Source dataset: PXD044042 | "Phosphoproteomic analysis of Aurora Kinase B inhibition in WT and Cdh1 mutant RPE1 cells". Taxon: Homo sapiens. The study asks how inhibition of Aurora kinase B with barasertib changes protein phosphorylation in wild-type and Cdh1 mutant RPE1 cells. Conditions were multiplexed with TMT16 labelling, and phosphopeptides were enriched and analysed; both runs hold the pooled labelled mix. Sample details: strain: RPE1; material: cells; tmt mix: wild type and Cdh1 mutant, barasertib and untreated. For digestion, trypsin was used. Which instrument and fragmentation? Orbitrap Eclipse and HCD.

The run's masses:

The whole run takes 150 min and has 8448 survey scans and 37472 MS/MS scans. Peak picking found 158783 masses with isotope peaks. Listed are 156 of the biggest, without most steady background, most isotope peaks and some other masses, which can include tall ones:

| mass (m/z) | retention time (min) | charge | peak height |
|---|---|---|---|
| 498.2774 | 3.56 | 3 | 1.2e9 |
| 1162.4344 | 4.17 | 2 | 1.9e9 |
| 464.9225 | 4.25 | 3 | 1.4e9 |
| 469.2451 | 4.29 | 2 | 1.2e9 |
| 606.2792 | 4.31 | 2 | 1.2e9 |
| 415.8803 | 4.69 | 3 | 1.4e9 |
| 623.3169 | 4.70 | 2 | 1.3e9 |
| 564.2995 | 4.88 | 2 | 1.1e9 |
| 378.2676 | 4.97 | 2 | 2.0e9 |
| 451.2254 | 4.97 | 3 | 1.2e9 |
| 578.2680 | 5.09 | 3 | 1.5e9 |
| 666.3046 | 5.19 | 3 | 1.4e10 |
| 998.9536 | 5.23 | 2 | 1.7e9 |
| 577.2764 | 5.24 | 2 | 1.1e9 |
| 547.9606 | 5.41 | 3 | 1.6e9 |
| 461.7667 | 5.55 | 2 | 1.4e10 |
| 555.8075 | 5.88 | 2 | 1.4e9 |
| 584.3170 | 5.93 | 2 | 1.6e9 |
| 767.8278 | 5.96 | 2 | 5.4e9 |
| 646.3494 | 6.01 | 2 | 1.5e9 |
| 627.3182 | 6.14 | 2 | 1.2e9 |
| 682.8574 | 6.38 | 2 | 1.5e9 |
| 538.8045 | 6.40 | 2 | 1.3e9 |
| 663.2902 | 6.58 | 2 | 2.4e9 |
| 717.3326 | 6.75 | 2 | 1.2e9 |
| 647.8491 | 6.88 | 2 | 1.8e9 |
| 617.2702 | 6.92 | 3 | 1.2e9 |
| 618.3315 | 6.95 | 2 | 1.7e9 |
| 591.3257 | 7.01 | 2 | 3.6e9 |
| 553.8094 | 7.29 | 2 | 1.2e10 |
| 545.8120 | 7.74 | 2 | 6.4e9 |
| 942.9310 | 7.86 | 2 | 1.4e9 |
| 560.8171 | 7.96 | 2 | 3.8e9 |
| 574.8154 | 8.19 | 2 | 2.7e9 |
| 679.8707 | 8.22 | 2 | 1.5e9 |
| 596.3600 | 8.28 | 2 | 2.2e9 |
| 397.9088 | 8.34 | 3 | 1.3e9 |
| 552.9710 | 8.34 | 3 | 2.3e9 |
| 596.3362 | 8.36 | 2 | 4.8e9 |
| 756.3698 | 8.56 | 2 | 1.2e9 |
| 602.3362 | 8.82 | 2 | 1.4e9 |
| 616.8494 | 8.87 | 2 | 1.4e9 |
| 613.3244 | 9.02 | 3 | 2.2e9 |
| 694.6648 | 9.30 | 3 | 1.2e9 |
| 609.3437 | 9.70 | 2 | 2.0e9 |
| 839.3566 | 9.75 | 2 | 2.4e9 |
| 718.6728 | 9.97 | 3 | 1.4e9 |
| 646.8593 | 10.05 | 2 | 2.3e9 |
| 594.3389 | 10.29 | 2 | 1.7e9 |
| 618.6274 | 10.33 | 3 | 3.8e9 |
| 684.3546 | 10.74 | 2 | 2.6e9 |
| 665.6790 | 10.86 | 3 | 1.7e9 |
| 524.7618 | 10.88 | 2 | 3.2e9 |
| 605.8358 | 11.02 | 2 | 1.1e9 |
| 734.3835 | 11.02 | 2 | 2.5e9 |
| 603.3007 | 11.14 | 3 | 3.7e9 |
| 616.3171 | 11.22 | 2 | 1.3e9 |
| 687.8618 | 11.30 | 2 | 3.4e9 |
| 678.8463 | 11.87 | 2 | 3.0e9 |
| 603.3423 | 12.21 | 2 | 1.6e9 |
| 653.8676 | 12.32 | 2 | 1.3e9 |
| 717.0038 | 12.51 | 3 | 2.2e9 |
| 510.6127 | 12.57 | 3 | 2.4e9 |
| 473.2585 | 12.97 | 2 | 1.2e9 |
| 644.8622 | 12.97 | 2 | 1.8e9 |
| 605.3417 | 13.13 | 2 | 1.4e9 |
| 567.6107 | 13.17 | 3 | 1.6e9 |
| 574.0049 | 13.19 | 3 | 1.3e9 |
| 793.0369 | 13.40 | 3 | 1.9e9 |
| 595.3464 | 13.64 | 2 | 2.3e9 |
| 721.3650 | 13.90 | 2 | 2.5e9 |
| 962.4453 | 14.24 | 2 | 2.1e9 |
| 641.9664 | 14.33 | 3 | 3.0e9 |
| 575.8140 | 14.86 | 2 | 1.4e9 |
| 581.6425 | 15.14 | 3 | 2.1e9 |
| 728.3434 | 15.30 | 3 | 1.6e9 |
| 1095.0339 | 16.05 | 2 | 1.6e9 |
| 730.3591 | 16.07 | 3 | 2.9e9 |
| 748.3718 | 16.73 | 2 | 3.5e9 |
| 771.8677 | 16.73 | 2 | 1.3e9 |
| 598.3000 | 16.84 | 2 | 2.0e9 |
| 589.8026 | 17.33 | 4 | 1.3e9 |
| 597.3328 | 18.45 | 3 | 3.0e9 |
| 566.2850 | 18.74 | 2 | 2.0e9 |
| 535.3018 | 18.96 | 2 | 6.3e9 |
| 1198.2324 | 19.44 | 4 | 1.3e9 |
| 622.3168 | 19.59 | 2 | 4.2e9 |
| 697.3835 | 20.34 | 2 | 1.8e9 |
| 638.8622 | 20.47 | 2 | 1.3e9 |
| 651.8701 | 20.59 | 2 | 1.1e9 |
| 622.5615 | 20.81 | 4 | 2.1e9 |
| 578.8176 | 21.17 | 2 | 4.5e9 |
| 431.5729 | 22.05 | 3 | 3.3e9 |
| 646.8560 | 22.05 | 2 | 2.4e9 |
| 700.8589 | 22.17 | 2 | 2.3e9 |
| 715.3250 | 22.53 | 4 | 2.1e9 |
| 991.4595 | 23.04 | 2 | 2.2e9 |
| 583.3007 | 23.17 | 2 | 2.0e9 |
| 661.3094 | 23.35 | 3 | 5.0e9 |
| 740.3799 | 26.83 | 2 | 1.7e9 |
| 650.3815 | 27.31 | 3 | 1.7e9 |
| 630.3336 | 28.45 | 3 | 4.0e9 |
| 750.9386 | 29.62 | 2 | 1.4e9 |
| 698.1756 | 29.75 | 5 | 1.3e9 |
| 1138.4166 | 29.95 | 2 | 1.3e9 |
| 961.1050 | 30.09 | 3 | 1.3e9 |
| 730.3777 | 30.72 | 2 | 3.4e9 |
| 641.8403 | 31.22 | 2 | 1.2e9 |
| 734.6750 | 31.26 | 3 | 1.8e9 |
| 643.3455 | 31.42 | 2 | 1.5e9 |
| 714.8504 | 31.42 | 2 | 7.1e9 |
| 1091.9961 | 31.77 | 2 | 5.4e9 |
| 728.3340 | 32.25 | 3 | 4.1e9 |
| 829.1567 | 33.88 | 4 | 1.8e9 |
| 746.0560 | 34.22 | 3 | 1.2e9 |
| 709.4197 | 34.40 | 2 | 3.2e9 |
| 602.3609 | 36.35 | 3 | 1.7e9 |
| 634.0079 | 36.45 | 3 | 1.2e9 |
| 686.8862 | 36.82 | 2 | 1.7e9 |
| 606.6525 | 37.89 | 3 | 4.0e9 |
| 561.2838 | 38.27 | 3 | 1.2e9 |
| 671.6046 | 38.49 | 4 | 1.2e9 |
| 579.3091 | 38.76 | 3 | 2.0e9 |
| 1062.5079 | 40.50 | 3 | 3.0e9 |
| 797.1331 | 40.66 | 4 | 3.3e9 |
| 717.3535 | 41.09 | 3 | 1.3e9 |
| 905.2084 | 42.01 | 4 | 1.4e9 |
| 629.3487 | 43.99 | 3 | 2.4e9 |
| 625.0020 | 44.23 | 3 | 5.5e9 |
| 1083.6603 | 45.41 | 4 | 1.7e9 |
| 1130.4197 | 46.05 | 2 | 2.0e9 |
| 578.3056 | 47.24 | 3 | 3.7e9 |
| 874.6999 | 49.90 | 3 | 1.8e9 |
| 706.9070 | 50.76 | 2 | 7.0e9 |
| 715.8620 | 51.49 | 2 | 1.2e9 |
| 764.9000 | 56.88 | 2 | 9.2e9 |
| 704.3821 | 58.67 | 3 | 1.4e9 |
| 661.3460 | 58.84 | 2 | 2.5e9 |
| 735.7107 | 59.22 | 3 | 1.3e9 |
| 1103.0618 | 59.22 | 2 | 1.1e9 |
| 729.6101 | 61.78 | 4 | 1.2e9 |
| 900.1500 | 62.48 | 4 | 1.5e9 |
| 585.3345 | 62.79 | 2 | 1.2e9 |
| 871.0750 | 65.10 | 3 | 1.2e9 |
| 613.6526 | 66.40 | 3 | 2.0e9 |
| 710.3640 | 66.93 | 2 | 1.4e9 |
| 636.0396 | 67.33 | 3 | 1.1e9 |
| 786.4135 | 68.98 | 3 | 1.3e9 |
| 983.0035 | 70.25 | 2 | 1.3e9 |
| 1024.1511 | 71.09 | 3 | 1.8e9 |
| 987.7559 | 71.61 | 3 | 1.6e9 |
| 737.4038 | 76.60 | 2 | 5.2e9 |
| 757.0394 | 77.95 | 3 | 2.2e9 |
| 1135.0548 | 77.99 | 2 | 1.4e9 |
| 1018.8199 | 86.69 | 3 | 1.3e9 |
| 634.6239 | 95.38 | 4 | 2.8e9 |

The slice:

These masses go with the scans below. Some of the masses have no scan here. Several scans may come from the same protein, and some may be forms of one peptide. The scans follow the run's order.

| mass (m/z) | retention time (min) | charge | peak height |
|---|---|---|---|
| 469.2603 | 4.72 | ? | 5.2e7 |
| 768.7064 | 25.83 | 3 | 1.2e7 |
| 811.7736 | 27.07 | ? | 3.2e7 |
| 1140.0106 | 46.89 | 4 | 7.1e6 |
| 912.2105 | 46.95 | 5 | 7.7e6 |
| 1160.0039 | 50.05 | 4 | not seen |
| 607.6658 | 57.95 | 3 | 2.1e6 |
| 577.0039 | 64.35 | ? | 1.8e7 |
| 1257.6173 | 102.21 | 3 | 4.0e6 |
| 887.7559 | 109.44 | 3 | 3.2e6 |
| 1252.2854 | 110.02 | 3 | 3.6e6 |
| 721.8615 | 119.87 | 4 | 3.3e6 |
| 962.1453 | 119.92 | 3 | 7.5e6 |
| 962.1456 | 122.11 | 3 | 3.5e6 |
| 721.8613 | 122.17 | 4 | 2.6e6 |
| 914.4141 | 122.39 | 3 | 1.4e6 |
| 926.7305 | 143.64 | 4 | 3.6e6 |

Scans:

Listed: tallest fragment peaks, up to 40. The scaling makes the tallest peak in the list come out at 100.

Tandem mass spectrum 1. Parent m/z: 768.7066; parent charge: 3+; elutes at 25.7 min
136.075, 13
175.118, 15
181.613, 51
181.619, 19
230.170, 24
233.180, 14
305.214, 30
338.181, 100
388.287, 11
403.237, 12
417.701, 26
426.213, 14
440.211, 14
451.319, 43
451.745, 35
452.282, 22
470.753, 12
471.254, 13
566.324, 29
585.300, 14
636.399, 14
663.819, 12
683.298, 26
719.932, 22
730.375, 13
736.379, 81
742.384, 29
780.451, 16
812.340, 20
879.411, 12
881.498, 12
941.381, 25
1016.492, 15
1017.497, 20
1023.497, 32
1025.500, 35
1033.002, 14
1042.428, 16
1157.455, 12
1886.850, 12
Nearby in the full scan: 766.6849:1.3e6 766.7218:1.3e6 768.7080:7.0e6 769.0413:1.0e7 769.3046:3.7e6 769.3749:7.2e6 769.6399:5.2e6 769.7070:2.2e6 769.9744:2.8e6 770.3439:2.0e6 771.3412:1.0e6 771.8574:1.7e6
Peaks accounted for:
136.075 → immonium Y
305.214 → intact tag
451.319 → y1
451.745 → b6-H3PO4²⁺
636.399 → y3
780.451 → y5
881.498 → y6
Best candidate: (tmtpro)-GSRPMS(ph)MYETGSGQK(tmtpro) - fair, 65%; alternatively (tmtpro)-GS(ph)RPMSMYETGSGQK(tmtpro) - speculative, 20%
The doubt is over which residue is modified.

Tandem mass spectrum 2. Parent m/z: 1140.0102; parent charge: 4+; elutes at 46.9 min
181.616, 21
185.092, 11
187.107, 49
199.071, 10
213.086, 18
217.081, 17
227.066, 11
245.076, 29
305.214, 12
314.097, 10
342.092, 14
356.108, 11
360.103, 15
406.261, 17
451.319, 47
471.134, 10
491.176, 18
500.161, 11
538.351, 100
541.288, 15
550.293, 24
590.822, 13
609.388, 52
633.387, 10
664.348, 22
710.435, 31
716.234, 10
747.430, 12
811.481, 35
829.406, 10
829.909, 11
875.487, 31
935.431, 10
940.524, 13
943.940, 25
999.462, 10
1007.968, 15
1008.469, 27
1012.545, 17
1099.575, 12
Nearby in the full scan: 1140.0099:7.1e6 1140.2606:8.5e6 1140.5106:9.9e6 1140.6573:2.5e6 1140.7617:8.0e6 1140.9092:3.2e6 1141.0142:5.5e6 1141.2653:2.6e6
Peaks accounted for:
185.092 → internal PD-CO
187.107 → internal SV
199.071 → internal ES-H2O
213.086 → internal PD
217.081 → internal ES
227.066 → internal DE-H2O
245.076 → internal DE
305.214 → intact tag
342.092 → internal DED-H2O
360.103 → internal DED
406.261 → b1
451.319 → y1
491.176 → internal PDYD
538.351 → y2
541.288 → b7-H2O²⁺
550.293 → b7²⁺
590.822 → b8-H2O²⁺
609.388 → y3
633.387 → b3
664.348 → b9²⁺
710.435 → y4
747.430 → b4
811.481 → y5
829.406 → b12²⁺
829.909 → b12²⁺ iso1
875.487 → b5
935.431 → b14-NH3²⁺
940.524 → y6
943.940 → b14²⁺
999.462 → b15-NH3²⁺
1007.968 → b15²⁺
1008.469 → b15²⁺ iso1
1012.545 → b6
1099.575 → b7
Best candidate: (tmtpro)-TINNQHSVESQDNDQPDYDS(ph)VASDEDTDLETTASK(tmtpro) - speculative, 30%; alternatively (tmtpro)-TINNQHSVESQDNDQPDYDSVAS(ph)DEDTDLETTASK(tmtpro) - speculative, 25%; alternatively (tmtpro)-TINNQHSVESQDNDQPDYDSVASDEDT(ph)DLETTASK(tmtpro) - speculative, 15%; alternatively (tmtpro)-TINNQHSVESQDNDQPDY(ph)DSVASDEDTDLETTASK(tmtpro) - speculative, 15%
The doubt is over which residue is modified.

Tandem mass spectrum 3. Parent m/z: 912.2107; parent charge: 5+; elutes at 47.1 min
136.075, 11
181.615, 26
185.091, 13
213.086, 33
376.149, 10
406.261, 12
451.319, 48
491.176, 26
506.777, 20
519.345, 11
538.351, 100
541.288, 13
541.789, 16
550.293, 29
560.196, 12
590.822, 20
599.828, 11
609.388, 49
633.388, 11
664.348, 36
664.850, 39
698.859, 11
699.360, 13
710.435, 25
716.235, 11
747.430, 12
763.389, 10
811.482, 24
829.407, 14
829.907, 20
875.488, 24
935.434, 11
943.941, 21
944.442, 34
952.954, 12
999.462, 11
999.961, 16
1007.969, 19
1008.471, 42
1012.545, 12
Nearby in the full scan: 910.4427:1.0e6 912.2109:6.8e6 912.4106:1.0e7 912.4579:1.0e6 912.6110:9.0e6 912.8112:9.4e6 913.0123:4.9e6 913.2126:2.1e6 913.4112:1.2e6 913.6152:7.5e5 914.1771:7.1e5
Peaks accounted for:
136.075 → immonium Y
185.091 → internal PD-CO
213.086 → internal PD
406.261 → b1
451.319 → y1
506.777 → b6²⁺
519.345 → b2
538.351 → y2
541.288 → b7-H2O²⁺
541.789 → b7-H2O²⁺ iso1
550.293 → b7²⁺
590.822 → b8-H2O²⁺
599.828 → b8²⁺
609.388 → y3
633.388 → b3
664.348 → b9²⁺
664.850 → b9²⁺ iso1
698.859 → b10-H2O²⁺
699.360 → b10-H2O²⁺ iso1
710.435 → y4
747.430 → b4
811.482 → y5
829.407 → b12²⁺
829.907 → b12²⁺ iso1
875.488 → b5
935.434 → b14-NH3²⁺
943.941 → b14²⁺
944.442 → b14²⁺ iso1
999.462 → b15-NH3²⁺
999.961 → b15-NH3²⁺ iso1
1007.969 → b15²⁺
1008.471 → b15²⁺ iso1
1012.545 → b6
Best candidate: (tmtpro)-TINNQHSVESQDNDQPDY(ph)DSVASDEDTDLETTASK(tmtpro) - speculative, 35%; alternatively (tmtpro)-TINNQHSVESQDNDQPDYDS(ph)VASDEDTDLETTASK(tmtpro) - speculative, 25%; alternatively (tmtpro)-TINNQHSVESQDNDQPDYDSVAS(ph)DEDTDLETTASK(tmtpro) - speculative, 20%; alternatively (tmtpro)-TINNQHSVESQDNDQPDYDSVASDEDT(ph)DLETTASK(tmtpro) - speculative, 15%
The doubt is over which residue is modified.

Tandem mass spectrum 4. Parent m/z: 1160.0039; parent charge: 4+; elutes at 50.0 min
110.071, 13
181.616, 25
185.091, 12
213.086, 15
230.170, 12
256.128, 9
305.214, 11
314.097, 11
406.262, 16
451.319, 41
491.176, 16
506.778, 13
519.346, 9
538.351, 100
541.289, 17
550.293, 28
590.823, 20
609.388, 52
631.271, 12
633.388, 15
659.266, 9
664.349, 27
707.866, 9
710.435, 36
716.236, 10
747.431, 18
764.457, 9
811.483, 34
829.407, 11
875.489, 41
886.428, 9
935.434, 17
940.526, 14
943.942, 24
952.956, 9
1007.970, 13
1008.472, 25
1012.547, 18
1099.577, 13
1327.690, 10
Peaks accounted for:
110.071 → immonium H
185.091 → internal PD-CO
213.086 → internal PD
305.214 → intact tag
406.262 → b1
451.319 → y1
491.176 → internal PDYD
506.778 → b6²⁺
519.346 → b2
538.351 → y2
541.289 → b7-H2O²⁺
550.293 → b7²⁺
590.823 → b8-H2O²⁺
609.388 → y3
633.388 → b3
664.349 → b9²⁺
707.866 → b10²⁺
710.435 → y4
747.431 → b4
811.483 → y5
829.407 → b12²⁺
875.489 → b5
886.428 → b13²⁺
935.434 → b14-NH3²⁺
940.526 → y6
943.942 → b14²⁺
1007.970 → b15²⁺
1008.472 → b15²⁺ iso1
1012.547 → b6
1099.577 → b7
1327.690 → b9
Best candidate: (tmtpro)-TINNQHSVESQDNDQPDYDS(ph)VAS(ph)DEDTDLETTASK(tmtpro) - speculative, 30%; alternatively (tmtpro)-TINNQHSVESQDNDQPDYDS(ph)VASDEDT(ph)DLETTASK(tmtpro) - speculative, 20%; alternatively (tmtpro)-TINNQHSVESQDNDQPDYDSVAS(ph)DEDT(ph)DLETTASK(tmtpro) - speculative, 20%; alternatively (tmtpro)-TINNQHSVESQDNDQPDY(ph)DS(ph)VASDEDTDLETTASK(tmtpro) - speculative, 10%
The doubt is over which residue is modified.

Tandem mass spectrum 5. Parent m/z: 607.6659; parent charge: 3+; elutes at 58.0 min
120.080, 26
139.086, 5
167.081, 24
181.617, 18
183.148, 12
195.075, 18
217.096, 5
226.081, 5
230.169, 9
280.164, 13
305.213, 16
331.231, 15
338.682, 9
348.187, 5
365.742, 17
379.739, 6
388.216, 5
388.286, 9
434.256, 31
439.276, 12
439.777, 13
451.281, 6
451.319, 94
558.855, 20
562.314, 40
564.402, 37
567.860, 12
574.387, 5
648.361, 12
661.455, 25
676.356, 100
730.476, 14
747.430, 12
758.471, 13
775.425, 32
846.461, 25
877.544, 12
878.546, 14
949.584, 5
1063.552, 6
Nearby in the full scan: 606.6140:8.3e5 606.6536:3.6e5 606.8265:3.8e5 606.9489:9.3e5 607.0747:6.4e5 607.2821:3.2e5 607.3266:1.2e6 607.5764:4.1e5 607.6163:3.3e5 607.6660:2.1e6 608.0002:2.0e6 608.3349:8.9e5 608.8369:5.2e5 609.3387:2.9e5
Peaks accounted for:
120.080 → immonium F
305.213 → intact tag
331.231 → y3²⁺
365.742 → y4-H3PO4²⁺
434.256 → b1
439.276 → y5-H3PO4²⁺
439.777 → y5-H3PO4²⁺ iso1
451.319 → y1
562.314 → b2
564.402 → y2
648.361 → a3
661.455 → y3
676.356 → b3
730.476 → y4-H3PO4
747.430 → a4
775.425 → b4
846.461 → b5
877.544 → y5-H3PO4
Best candidate: (tmtpro)-EQNVAFS(ph)PLK(tmtpro) - firm, 99%

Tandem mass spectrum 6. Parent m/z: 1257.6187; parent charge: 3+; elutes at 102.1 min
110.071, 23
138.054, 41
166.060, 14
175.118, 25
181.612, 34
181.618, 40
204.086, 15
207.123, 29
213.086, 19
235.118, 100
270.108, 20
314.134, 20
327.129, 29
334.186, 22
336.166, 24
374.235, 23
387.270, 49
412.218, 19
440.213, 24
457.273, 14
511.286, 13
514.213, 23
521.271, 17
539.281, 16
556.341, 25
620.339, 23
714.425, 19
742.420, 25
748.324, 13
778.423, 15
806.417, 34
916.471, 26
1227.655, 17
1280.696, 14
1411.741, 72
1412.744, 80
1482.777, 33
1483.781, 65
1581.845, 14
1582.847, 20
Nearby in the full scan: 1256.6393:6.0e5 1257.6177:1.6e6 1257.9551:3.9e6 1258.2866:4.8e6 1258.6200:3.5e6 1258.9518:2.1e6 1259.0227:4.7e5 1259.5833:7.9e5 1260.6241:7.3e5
Peaks accounted for:
110.071 → immonium H
175.118 → y1
270.108 → internal PGD
314.134 → internal PDT
327.129 → internal PGDG
334.186 → internal PHV
387.270 → y3
440.213 → internal PGDGL
514.213 → internal PDTAE
521.271 → b2-H3PO4
539.281 → internal PGDGLV
620.339 → b3-H3PO4
806.417 → b4-H3PO4
916.471 → y8
1227.655 → y11
1411.741 → y13
1412.744 → y13 iso1
1482.777 → y14
1581.845 → y15
1582.847 → y15 iso1
Best candidate: (tmtpro)-S(ph)M(ox)VWPGDGLVPDTAEPHVAPSPTLPSTEDVIR - good, 90%

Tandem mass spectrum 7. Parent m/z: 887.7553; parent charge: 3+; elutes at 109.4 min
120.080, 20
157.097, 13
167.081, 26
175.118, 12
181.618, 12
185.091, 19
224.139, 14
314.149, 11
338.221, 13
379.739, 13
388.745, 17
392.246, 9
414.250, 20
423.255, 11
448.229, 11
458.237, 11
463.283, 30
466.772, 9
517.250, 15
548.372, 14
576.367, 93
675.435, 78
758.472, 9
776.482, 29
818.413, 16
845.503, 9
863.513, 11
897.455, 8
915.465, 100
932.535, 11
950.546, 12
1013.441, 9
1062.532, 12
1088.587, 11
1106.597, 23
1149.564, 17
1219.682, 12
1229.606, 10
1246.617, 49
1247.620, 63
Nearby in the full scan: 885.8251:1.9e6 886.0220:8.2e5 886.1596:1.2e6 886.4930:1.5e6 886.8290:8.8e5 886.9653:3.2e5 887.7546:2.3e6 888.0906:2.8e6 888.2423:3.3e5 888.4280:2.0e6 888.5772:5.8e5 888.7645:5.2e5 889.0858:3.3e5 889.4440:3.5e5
Peaks accounted for:
120.080 → immonium F
157.097 → internal PS-CO
167.081 → internal PS-H2O
175.118 → y1
185.091 → internal PS
392.246 → b1
448.229 → y3
458.237 → y8-H3PO4²⁺
463.283 → b2
517.250 → y4-H3PO4
548.372 → a3
576.367 → b3
675.435 → b4
758.472 → b5-H2O
776.482 → b5
818.413 → y7-H3PO4
845.503 → b6-H2O
863.513 → b6
915.465 → y8-H3PO4
932.535 → b7-H2O
950.546 → b7
1013.441 → y8
1062.532 → y9-H3PO4
1106.597 → b9-H3PO4
1149.564 → y10-H3PO4
1219.682 → b10-H3PO4
1246.617 → y11-H3PO4
1247.620 → y11-H3PO4 iso1
Best candidate: (tmtpro)-SALVTSSS(ph)SLPSFPSTLS(ph)WSR - speculative, 35%; alternatively (tmtpro)-SALVTSSSS(ph)LPSFPSTLS(ph)WSR - speculative, 35%; alternatively (tmtpro)-SALVTSS(ph)SSLPSFPSTLS(ph)WSR - speculative, 15%
The doubt is over which residue is modified.

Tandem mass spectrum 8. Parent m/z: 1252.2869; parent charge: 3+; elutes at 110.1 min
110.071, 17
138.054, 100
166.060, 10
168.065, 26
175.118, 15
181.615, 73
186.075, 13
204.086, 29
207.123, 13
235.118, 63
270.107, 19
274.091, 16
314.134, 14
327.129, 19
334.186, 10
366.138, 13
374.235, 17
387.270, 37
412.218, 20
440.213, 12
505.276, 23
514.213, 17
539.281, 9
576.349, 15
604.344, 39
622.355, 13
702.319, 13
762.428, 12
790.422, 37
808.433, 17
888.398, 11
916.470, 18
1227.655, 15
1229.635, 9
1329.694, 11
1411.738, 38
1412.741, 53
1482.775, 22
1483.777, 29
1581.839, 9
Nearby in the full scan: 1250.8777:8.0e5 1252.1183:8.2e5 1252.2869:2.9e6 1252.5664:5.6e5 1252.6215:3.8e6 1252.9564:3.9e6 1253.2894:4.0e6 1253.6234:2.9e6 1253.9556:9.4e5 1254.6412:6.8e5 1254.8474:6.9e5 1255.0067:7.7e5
Compared with scan 6, this peptide measures about 16.00 Da lighter. Shared peaks include scan 6's y1, y3, y8, y11, y13, y14 and y15.
Peaks accounted for:
110.071 → immonium H
175.118 → y1
270.107 → internal PGD
314.134 → internal PDT
327.129 → internal PGDG
334.186 → internal PHV
387.270 → y3
440.213 → internal PGDGL
505.276 → b2-H3PO4
514.213 → internal PDTAE
539.281 → internal PGDGLV
604.344 → b3-H3PO4
702.319 → b3
790.422 → b4-H3PO4
888.398 → b4
916.470 → y8
1227.655 → y11
1229.635 → b9-H3PO4
1411.738 → y13
1412.741 → y13 iso1
1482.775 → y14
1483.777 → y14 iso1
1581.839 → y15
Best candidate: (tmtpro)-S(ph)MVWPGDGLVPDTAEPHVAPSPTLPSTEDVIR - good, 90%

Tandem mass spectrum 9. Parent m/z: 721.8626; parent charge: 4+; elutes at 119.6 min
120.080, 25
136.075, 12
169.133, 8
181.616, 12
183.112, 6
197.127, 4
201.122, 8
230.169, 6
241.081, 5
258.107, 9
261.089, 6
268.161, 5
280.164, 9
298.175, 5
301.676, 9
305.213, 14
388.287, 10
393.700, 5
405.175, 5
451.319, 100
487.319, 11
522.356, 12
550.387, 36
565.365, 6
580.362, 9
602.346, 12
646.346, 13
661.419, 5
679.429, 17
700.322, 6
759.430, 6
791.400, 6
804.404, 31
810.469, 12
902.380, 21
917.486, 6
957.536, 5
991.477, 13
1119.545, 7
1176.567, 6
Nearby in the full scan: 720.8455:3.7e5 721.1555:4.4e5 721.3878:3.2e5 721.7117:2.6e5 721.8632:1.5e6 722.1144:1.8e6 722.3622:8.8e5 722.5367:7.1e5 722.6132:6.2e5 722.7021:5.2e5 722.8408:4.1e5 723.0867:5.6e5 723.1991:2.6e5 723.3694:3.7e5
Peaks accounted for:
120.080 → immonium F
169.133 → internal PV-CO
183.112 → internal LS-H2O
197.127 → internal PV
201.122 → internal LS
258.107 → internal QE
261.089 → internal ME
280.164 → internal PVT-H2O
298.175 → internal PVT
305.213 → intact tag
405.175 → internal QEF
451.319 → y1
487.319 → b2-H3PO4
550.387 → y2
602.346 → b3-H3PO4
661.419 → y3-H2O
679.429 → y3
700.322 → b3
804.404 → b5-H3PO4
810.469 → y4
902.380 → b5
917.486 → b6-H3PO4
957.536 → y5
1119.545 → b8-H3PO4
1176.567 → b9-H3PO4
Best candidate: (tmtpro)-S(ph)LDSDLSDGPVTVQEFMEVK(tmtpro) - firm, 99%

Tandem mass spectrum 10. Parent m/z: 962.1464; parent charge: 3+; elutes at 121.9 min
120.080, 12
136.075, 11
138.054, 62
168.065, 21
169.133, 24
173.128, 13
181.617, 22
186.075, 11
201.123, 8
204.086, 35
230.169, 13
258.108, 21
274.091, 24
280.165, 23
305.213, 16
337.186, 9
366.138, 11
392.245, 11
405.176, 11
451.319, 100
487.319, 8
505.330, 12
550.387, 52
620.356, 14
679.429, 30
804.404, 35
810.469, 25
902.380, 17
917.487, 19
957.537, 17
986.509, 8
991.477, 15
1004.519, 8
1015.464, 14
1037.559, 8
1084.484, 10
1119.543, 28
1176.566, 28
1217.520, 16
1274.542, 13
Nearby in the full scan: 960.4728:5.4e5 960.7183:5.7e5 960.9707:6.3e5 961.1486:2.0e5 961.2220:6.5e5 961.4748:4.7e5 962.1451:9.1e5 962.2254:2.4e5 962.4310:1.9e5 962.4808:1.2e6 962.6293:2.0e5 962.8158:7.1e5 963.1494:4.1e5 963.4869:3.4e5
Same neutral mass as scan 9, at another charge, but 2 min later. A modification may sit on another residue here, which would move the fragments between the two sites. Shared peaks include that scan's b5, y1, y2, y3, y4 and y5.
Peaks accounted for:
120.080 → immonium F
173.128 → internal LS-CO
201.123 → internal LS
258.108 → internal QE
305.213 → intact tag
392.245 → b1
405.176 → internal QEF
451.319 → y1
487.319 → b2-H2O
505.330 → b2
550.387 → y2
620.356 → b3
679.429 → y3
804.404 → b5-H3PO4
810.469 → y4
902.380 → b5
917.487 → b6-H3PO4
957.537 → y5
1004.519 → b7-H3PO4
1015.464 → b6
1084.484 → b7-H2O
1119.543 → b8-H3PO4
1176.566 → b9-H3PO4
1217.520 → b8
1274.542 → b9
Best candidate: (tmtpro)-SLDS(ph)DLSDGPVTVQEFMEVK(tmtpro) - firm, 99%

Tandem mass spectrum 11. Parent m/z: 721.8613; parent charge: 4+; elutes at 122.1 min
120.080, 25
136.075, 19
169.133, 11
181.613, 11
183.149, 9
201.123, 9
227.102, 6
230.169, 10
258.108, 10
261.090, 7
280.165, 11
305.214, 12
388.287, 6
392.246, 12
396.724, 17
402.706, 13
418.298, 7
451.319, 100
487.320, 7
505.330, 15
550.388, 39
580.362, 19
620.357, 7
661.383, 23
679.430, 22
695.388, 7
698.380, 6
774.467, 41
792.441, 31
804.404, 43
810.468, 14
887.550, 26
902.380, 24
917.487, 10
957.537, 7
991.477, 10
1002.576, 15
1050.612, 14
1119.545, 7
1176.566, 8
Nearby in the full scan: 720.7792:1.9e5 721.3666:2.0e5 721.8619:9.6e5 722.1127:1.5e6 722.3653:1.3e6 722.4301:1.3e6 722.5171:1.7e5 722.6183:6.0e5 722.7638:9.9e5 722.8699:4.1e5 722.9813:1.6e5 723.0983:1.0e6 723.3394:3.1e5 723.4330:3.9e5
The same neutral mass as scan 10, at another charge and at about the same time. Shared peaks include scan 10's b2, b3, b5, y1, y2, y3, y4 and y5.
Peaks accounted for:
120.080 → immonium F
201.123 → internal LS
258.108 → internal QE
261.090 → internal ME
305.214 → intact tag
392.246 → b1
451.319 → y1
487.320 → b2-H2O
505.330 → b2
550.388 → y2
620.357 → b3
679.430 → y3
804.404 → b5-H3PO4
810.468 → y4
902.380 → b5
917.487 → b6-H3PO4
957.537 → y5
1119.545 → b8-H3PO4
1176.566 → b9-H3PO4
Best candidate: (tmtpro)-SLDS(ph)DLSDGPVTVQEFMEVK(tmtpro) - firm, 99%

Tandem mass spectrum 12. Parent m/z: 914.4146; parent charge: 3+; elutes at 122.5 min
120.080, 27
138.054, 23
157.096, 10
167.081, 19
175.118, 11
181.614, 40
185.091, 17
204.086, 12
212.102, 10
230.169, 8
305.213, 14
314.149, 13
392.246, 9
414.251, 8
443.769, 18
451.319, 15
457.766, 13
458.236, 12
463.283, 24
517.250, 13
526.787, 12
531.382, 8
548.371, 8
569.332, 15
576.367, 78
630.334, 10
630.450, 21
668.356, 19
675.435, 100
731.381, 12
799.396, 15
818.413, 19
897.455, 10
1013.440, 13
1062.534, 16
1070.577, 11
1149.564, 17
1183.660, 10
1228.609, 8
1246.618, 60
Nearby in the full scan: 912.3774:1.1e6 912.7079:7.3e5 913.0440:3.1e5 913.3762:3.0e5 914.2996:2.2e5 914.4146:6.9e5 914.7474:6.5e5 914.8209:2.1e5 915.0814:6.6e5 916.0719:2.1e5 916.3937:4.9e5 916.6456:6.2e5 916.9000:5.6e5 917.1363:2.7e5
Peaks accounted for:
120.080 → immonium F
157.096 → internal PS-CO
167.081 → internal PS-H2O
175.118 → y1
185.091 → internal PS
305.213 → intact tag
392.246 → b1
458.236 → y8-H3PO4²⁺
463.283 → b2
517.250 → y4-H3PO4
548.371 → a3
576.367 → b3
630.334 → y5-H3PO4
675.435 → b4
731.381 → y6-H3PO4
818.413 → y7-H3PO4
1013.440 → y8
1062.534 → y9-H3PO4
1149.564 → y10-H3PO4
1246.618 → y11-H3PO4
Best candidate: (tmtpro)-SALVTS(ph)S(ph)SSLPSFPSTLSWS(ph)R - speculative, 20%; alternatively (tmtpro)-SALVTS(ph)S(ph)SSLPSFPSTLS(ph)WSR - speculative, 15%; alternatively (tmtpro)-SALVTS(ph)SSS(ph)LPSFPSTLS(ph)WSR - speculative, 15%; alternatively (tmtpro)-SALVT(ph)S(ph)SSSLPSFPSTLS(ph)WSR - speculative, 15%
The doubt is over which residue is modified.

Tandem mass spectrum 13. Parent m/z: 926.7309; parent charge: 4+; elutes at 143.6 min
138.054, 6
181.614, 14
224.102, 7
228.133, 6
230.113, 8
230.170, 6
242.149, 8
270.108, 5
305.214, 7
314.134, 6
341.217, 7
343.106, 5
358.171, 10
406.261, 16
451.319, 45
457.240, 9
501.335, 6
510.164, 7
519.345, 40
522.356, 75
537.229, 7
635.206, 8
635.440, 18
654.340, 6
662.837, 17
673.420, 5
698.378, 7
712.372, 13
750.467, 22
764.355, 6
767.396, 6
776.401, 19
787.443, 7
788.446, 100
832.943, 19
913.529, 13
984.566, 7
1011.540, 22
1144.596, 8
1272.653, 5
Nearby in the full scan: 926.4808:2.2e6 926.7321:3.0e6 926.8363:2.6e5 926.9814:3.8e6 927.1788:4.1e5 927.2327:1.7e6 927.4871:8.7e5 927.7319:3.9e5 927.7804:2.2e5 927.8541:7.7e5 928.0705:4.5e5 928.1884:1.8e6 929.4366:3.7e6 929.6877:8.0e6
Peaks accounted for:
228.133 → internal VQ
230.113 → internal TQ
242.149 → internal QL
270.108 → internal PGD
305.214 → intact tag
314.134 → internal PTD
341.217 → internal VQL
358.171 → internal TQQ
406.261 → b1
451.319 → y1
457.240 → internal VTQQ
501.335 → b2-H2O
510.164 → internal C(cam)AYD
519.345 → b2
522.356 → y2
635.206 → internal PGS(ph)PTD
635.440 → y3
654.340 → internal PTDVQL
673.420 → b4
750.467 → y4
788.446 → b5
913.529 → y5
984.566 → y6
1011.540 → b8-H3PO4
1144.596 → y7
1272.653 → y8
Best candidate: (tmtpro)-TLPGDPGS(ph)PTDVQLVTQQVIQC(cam)AYDIAK(tmtpro) isolated at M+1 - good, 85%

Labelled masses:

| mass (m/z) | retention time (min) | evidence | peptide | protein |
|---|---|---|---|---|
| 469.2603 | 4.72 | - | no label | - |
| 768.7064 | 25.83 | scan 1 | (tmtpro)-GSRPMS(ph)MYETGSGQK(tmtpro) (site uncertain) | GIT2 |
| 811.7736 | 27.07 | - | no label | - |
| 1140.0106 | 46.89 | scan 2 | (tmtpro)-TINNQHSVESQDNDQPDYDS(ph)VASDEDTDLETTASK(tmtpro) (site uncertain) | GIT2 |
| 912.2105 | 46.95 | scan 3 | (tmtpro)-TINNQHSVESQDNDQPDY(ph)DSVASDEDTDLETTASK(tmtpro) (site uncertain) | GIT2 |
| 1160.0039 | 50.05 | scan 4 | (tmtpro)-TINNQHSVESQDNDQPDYDS(ph)VAS(ph)DEDTDLETTASK(tmtpro) (only a guess) | GIT2, if the peptide is right |
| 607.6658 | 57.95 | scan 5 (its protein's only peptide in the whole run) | (tmtpro)-EQNVAFS(ph)PLK(tmtpro) | DPYD (rests on one peptide) |
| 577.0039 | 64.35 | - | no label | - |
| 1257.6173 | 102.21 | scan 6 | (tmtpro)-S(ph)M(ox)VWPGDGLVPDTAEPHVAPSPTLPSTEDVIR | GIT2 |
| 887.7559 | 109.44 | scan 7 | (tmtpro)-SALVTSSS(ph)SLPSFPSTLS(ph)WSR (site uncertain) | GIT2 |
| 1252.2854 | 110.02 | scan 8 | (tmtpro)-S(ph)MVWPGDGLVPDTAEPHVAPSPTLPSTEDVIR | GIT2 |
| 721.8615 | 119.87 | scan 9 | (tmtpro)-S(ph)LDSDLSDGPVTVQEFMEVK(tmtpro) | GIT2 |
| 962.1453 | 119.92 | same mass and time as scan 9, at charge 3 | (tmtpro)-S(ph)LDSDLSDGPVTVQEFMEVK(tmtpro) | GIT2 |
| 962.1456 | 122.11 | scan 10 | (tmtpro)-SLDS(ph)DLSDGPVTVQEFMEVK(tmtpro) | GIT2 |
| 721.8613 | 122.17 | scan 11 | (tmtpro)-SLDS(ph)DLSDGPVTVQEFMEVK(tmtpro) | GIT2 |
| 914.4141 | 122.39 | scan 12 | (tmtpro)-SALVTS(ph)S(ph)SSLPSFPSTLSWS(ph)R (only a guess) | GIT2, if the peptide is right |
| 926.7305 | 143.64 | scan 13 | (tmtpro)-TLPGDPGS(ph)PTDVQLVTQQVIQC(cam)AYDIAK(tmtpro) isolated at M+1 | GIT2 |

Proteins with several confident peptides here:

- Scans 1, 2, 3, 6, 7, 8, 9, 10, 11 and 13: 6 peptides of ARF GTPase-activating protein GIT2 (GIT2, Q14161). These scans cover residues 375-409, 415-434, 509-523, 551-571, 614-645 and 717-744 of its 759 residues. Scans 4 and 12 may belong here too.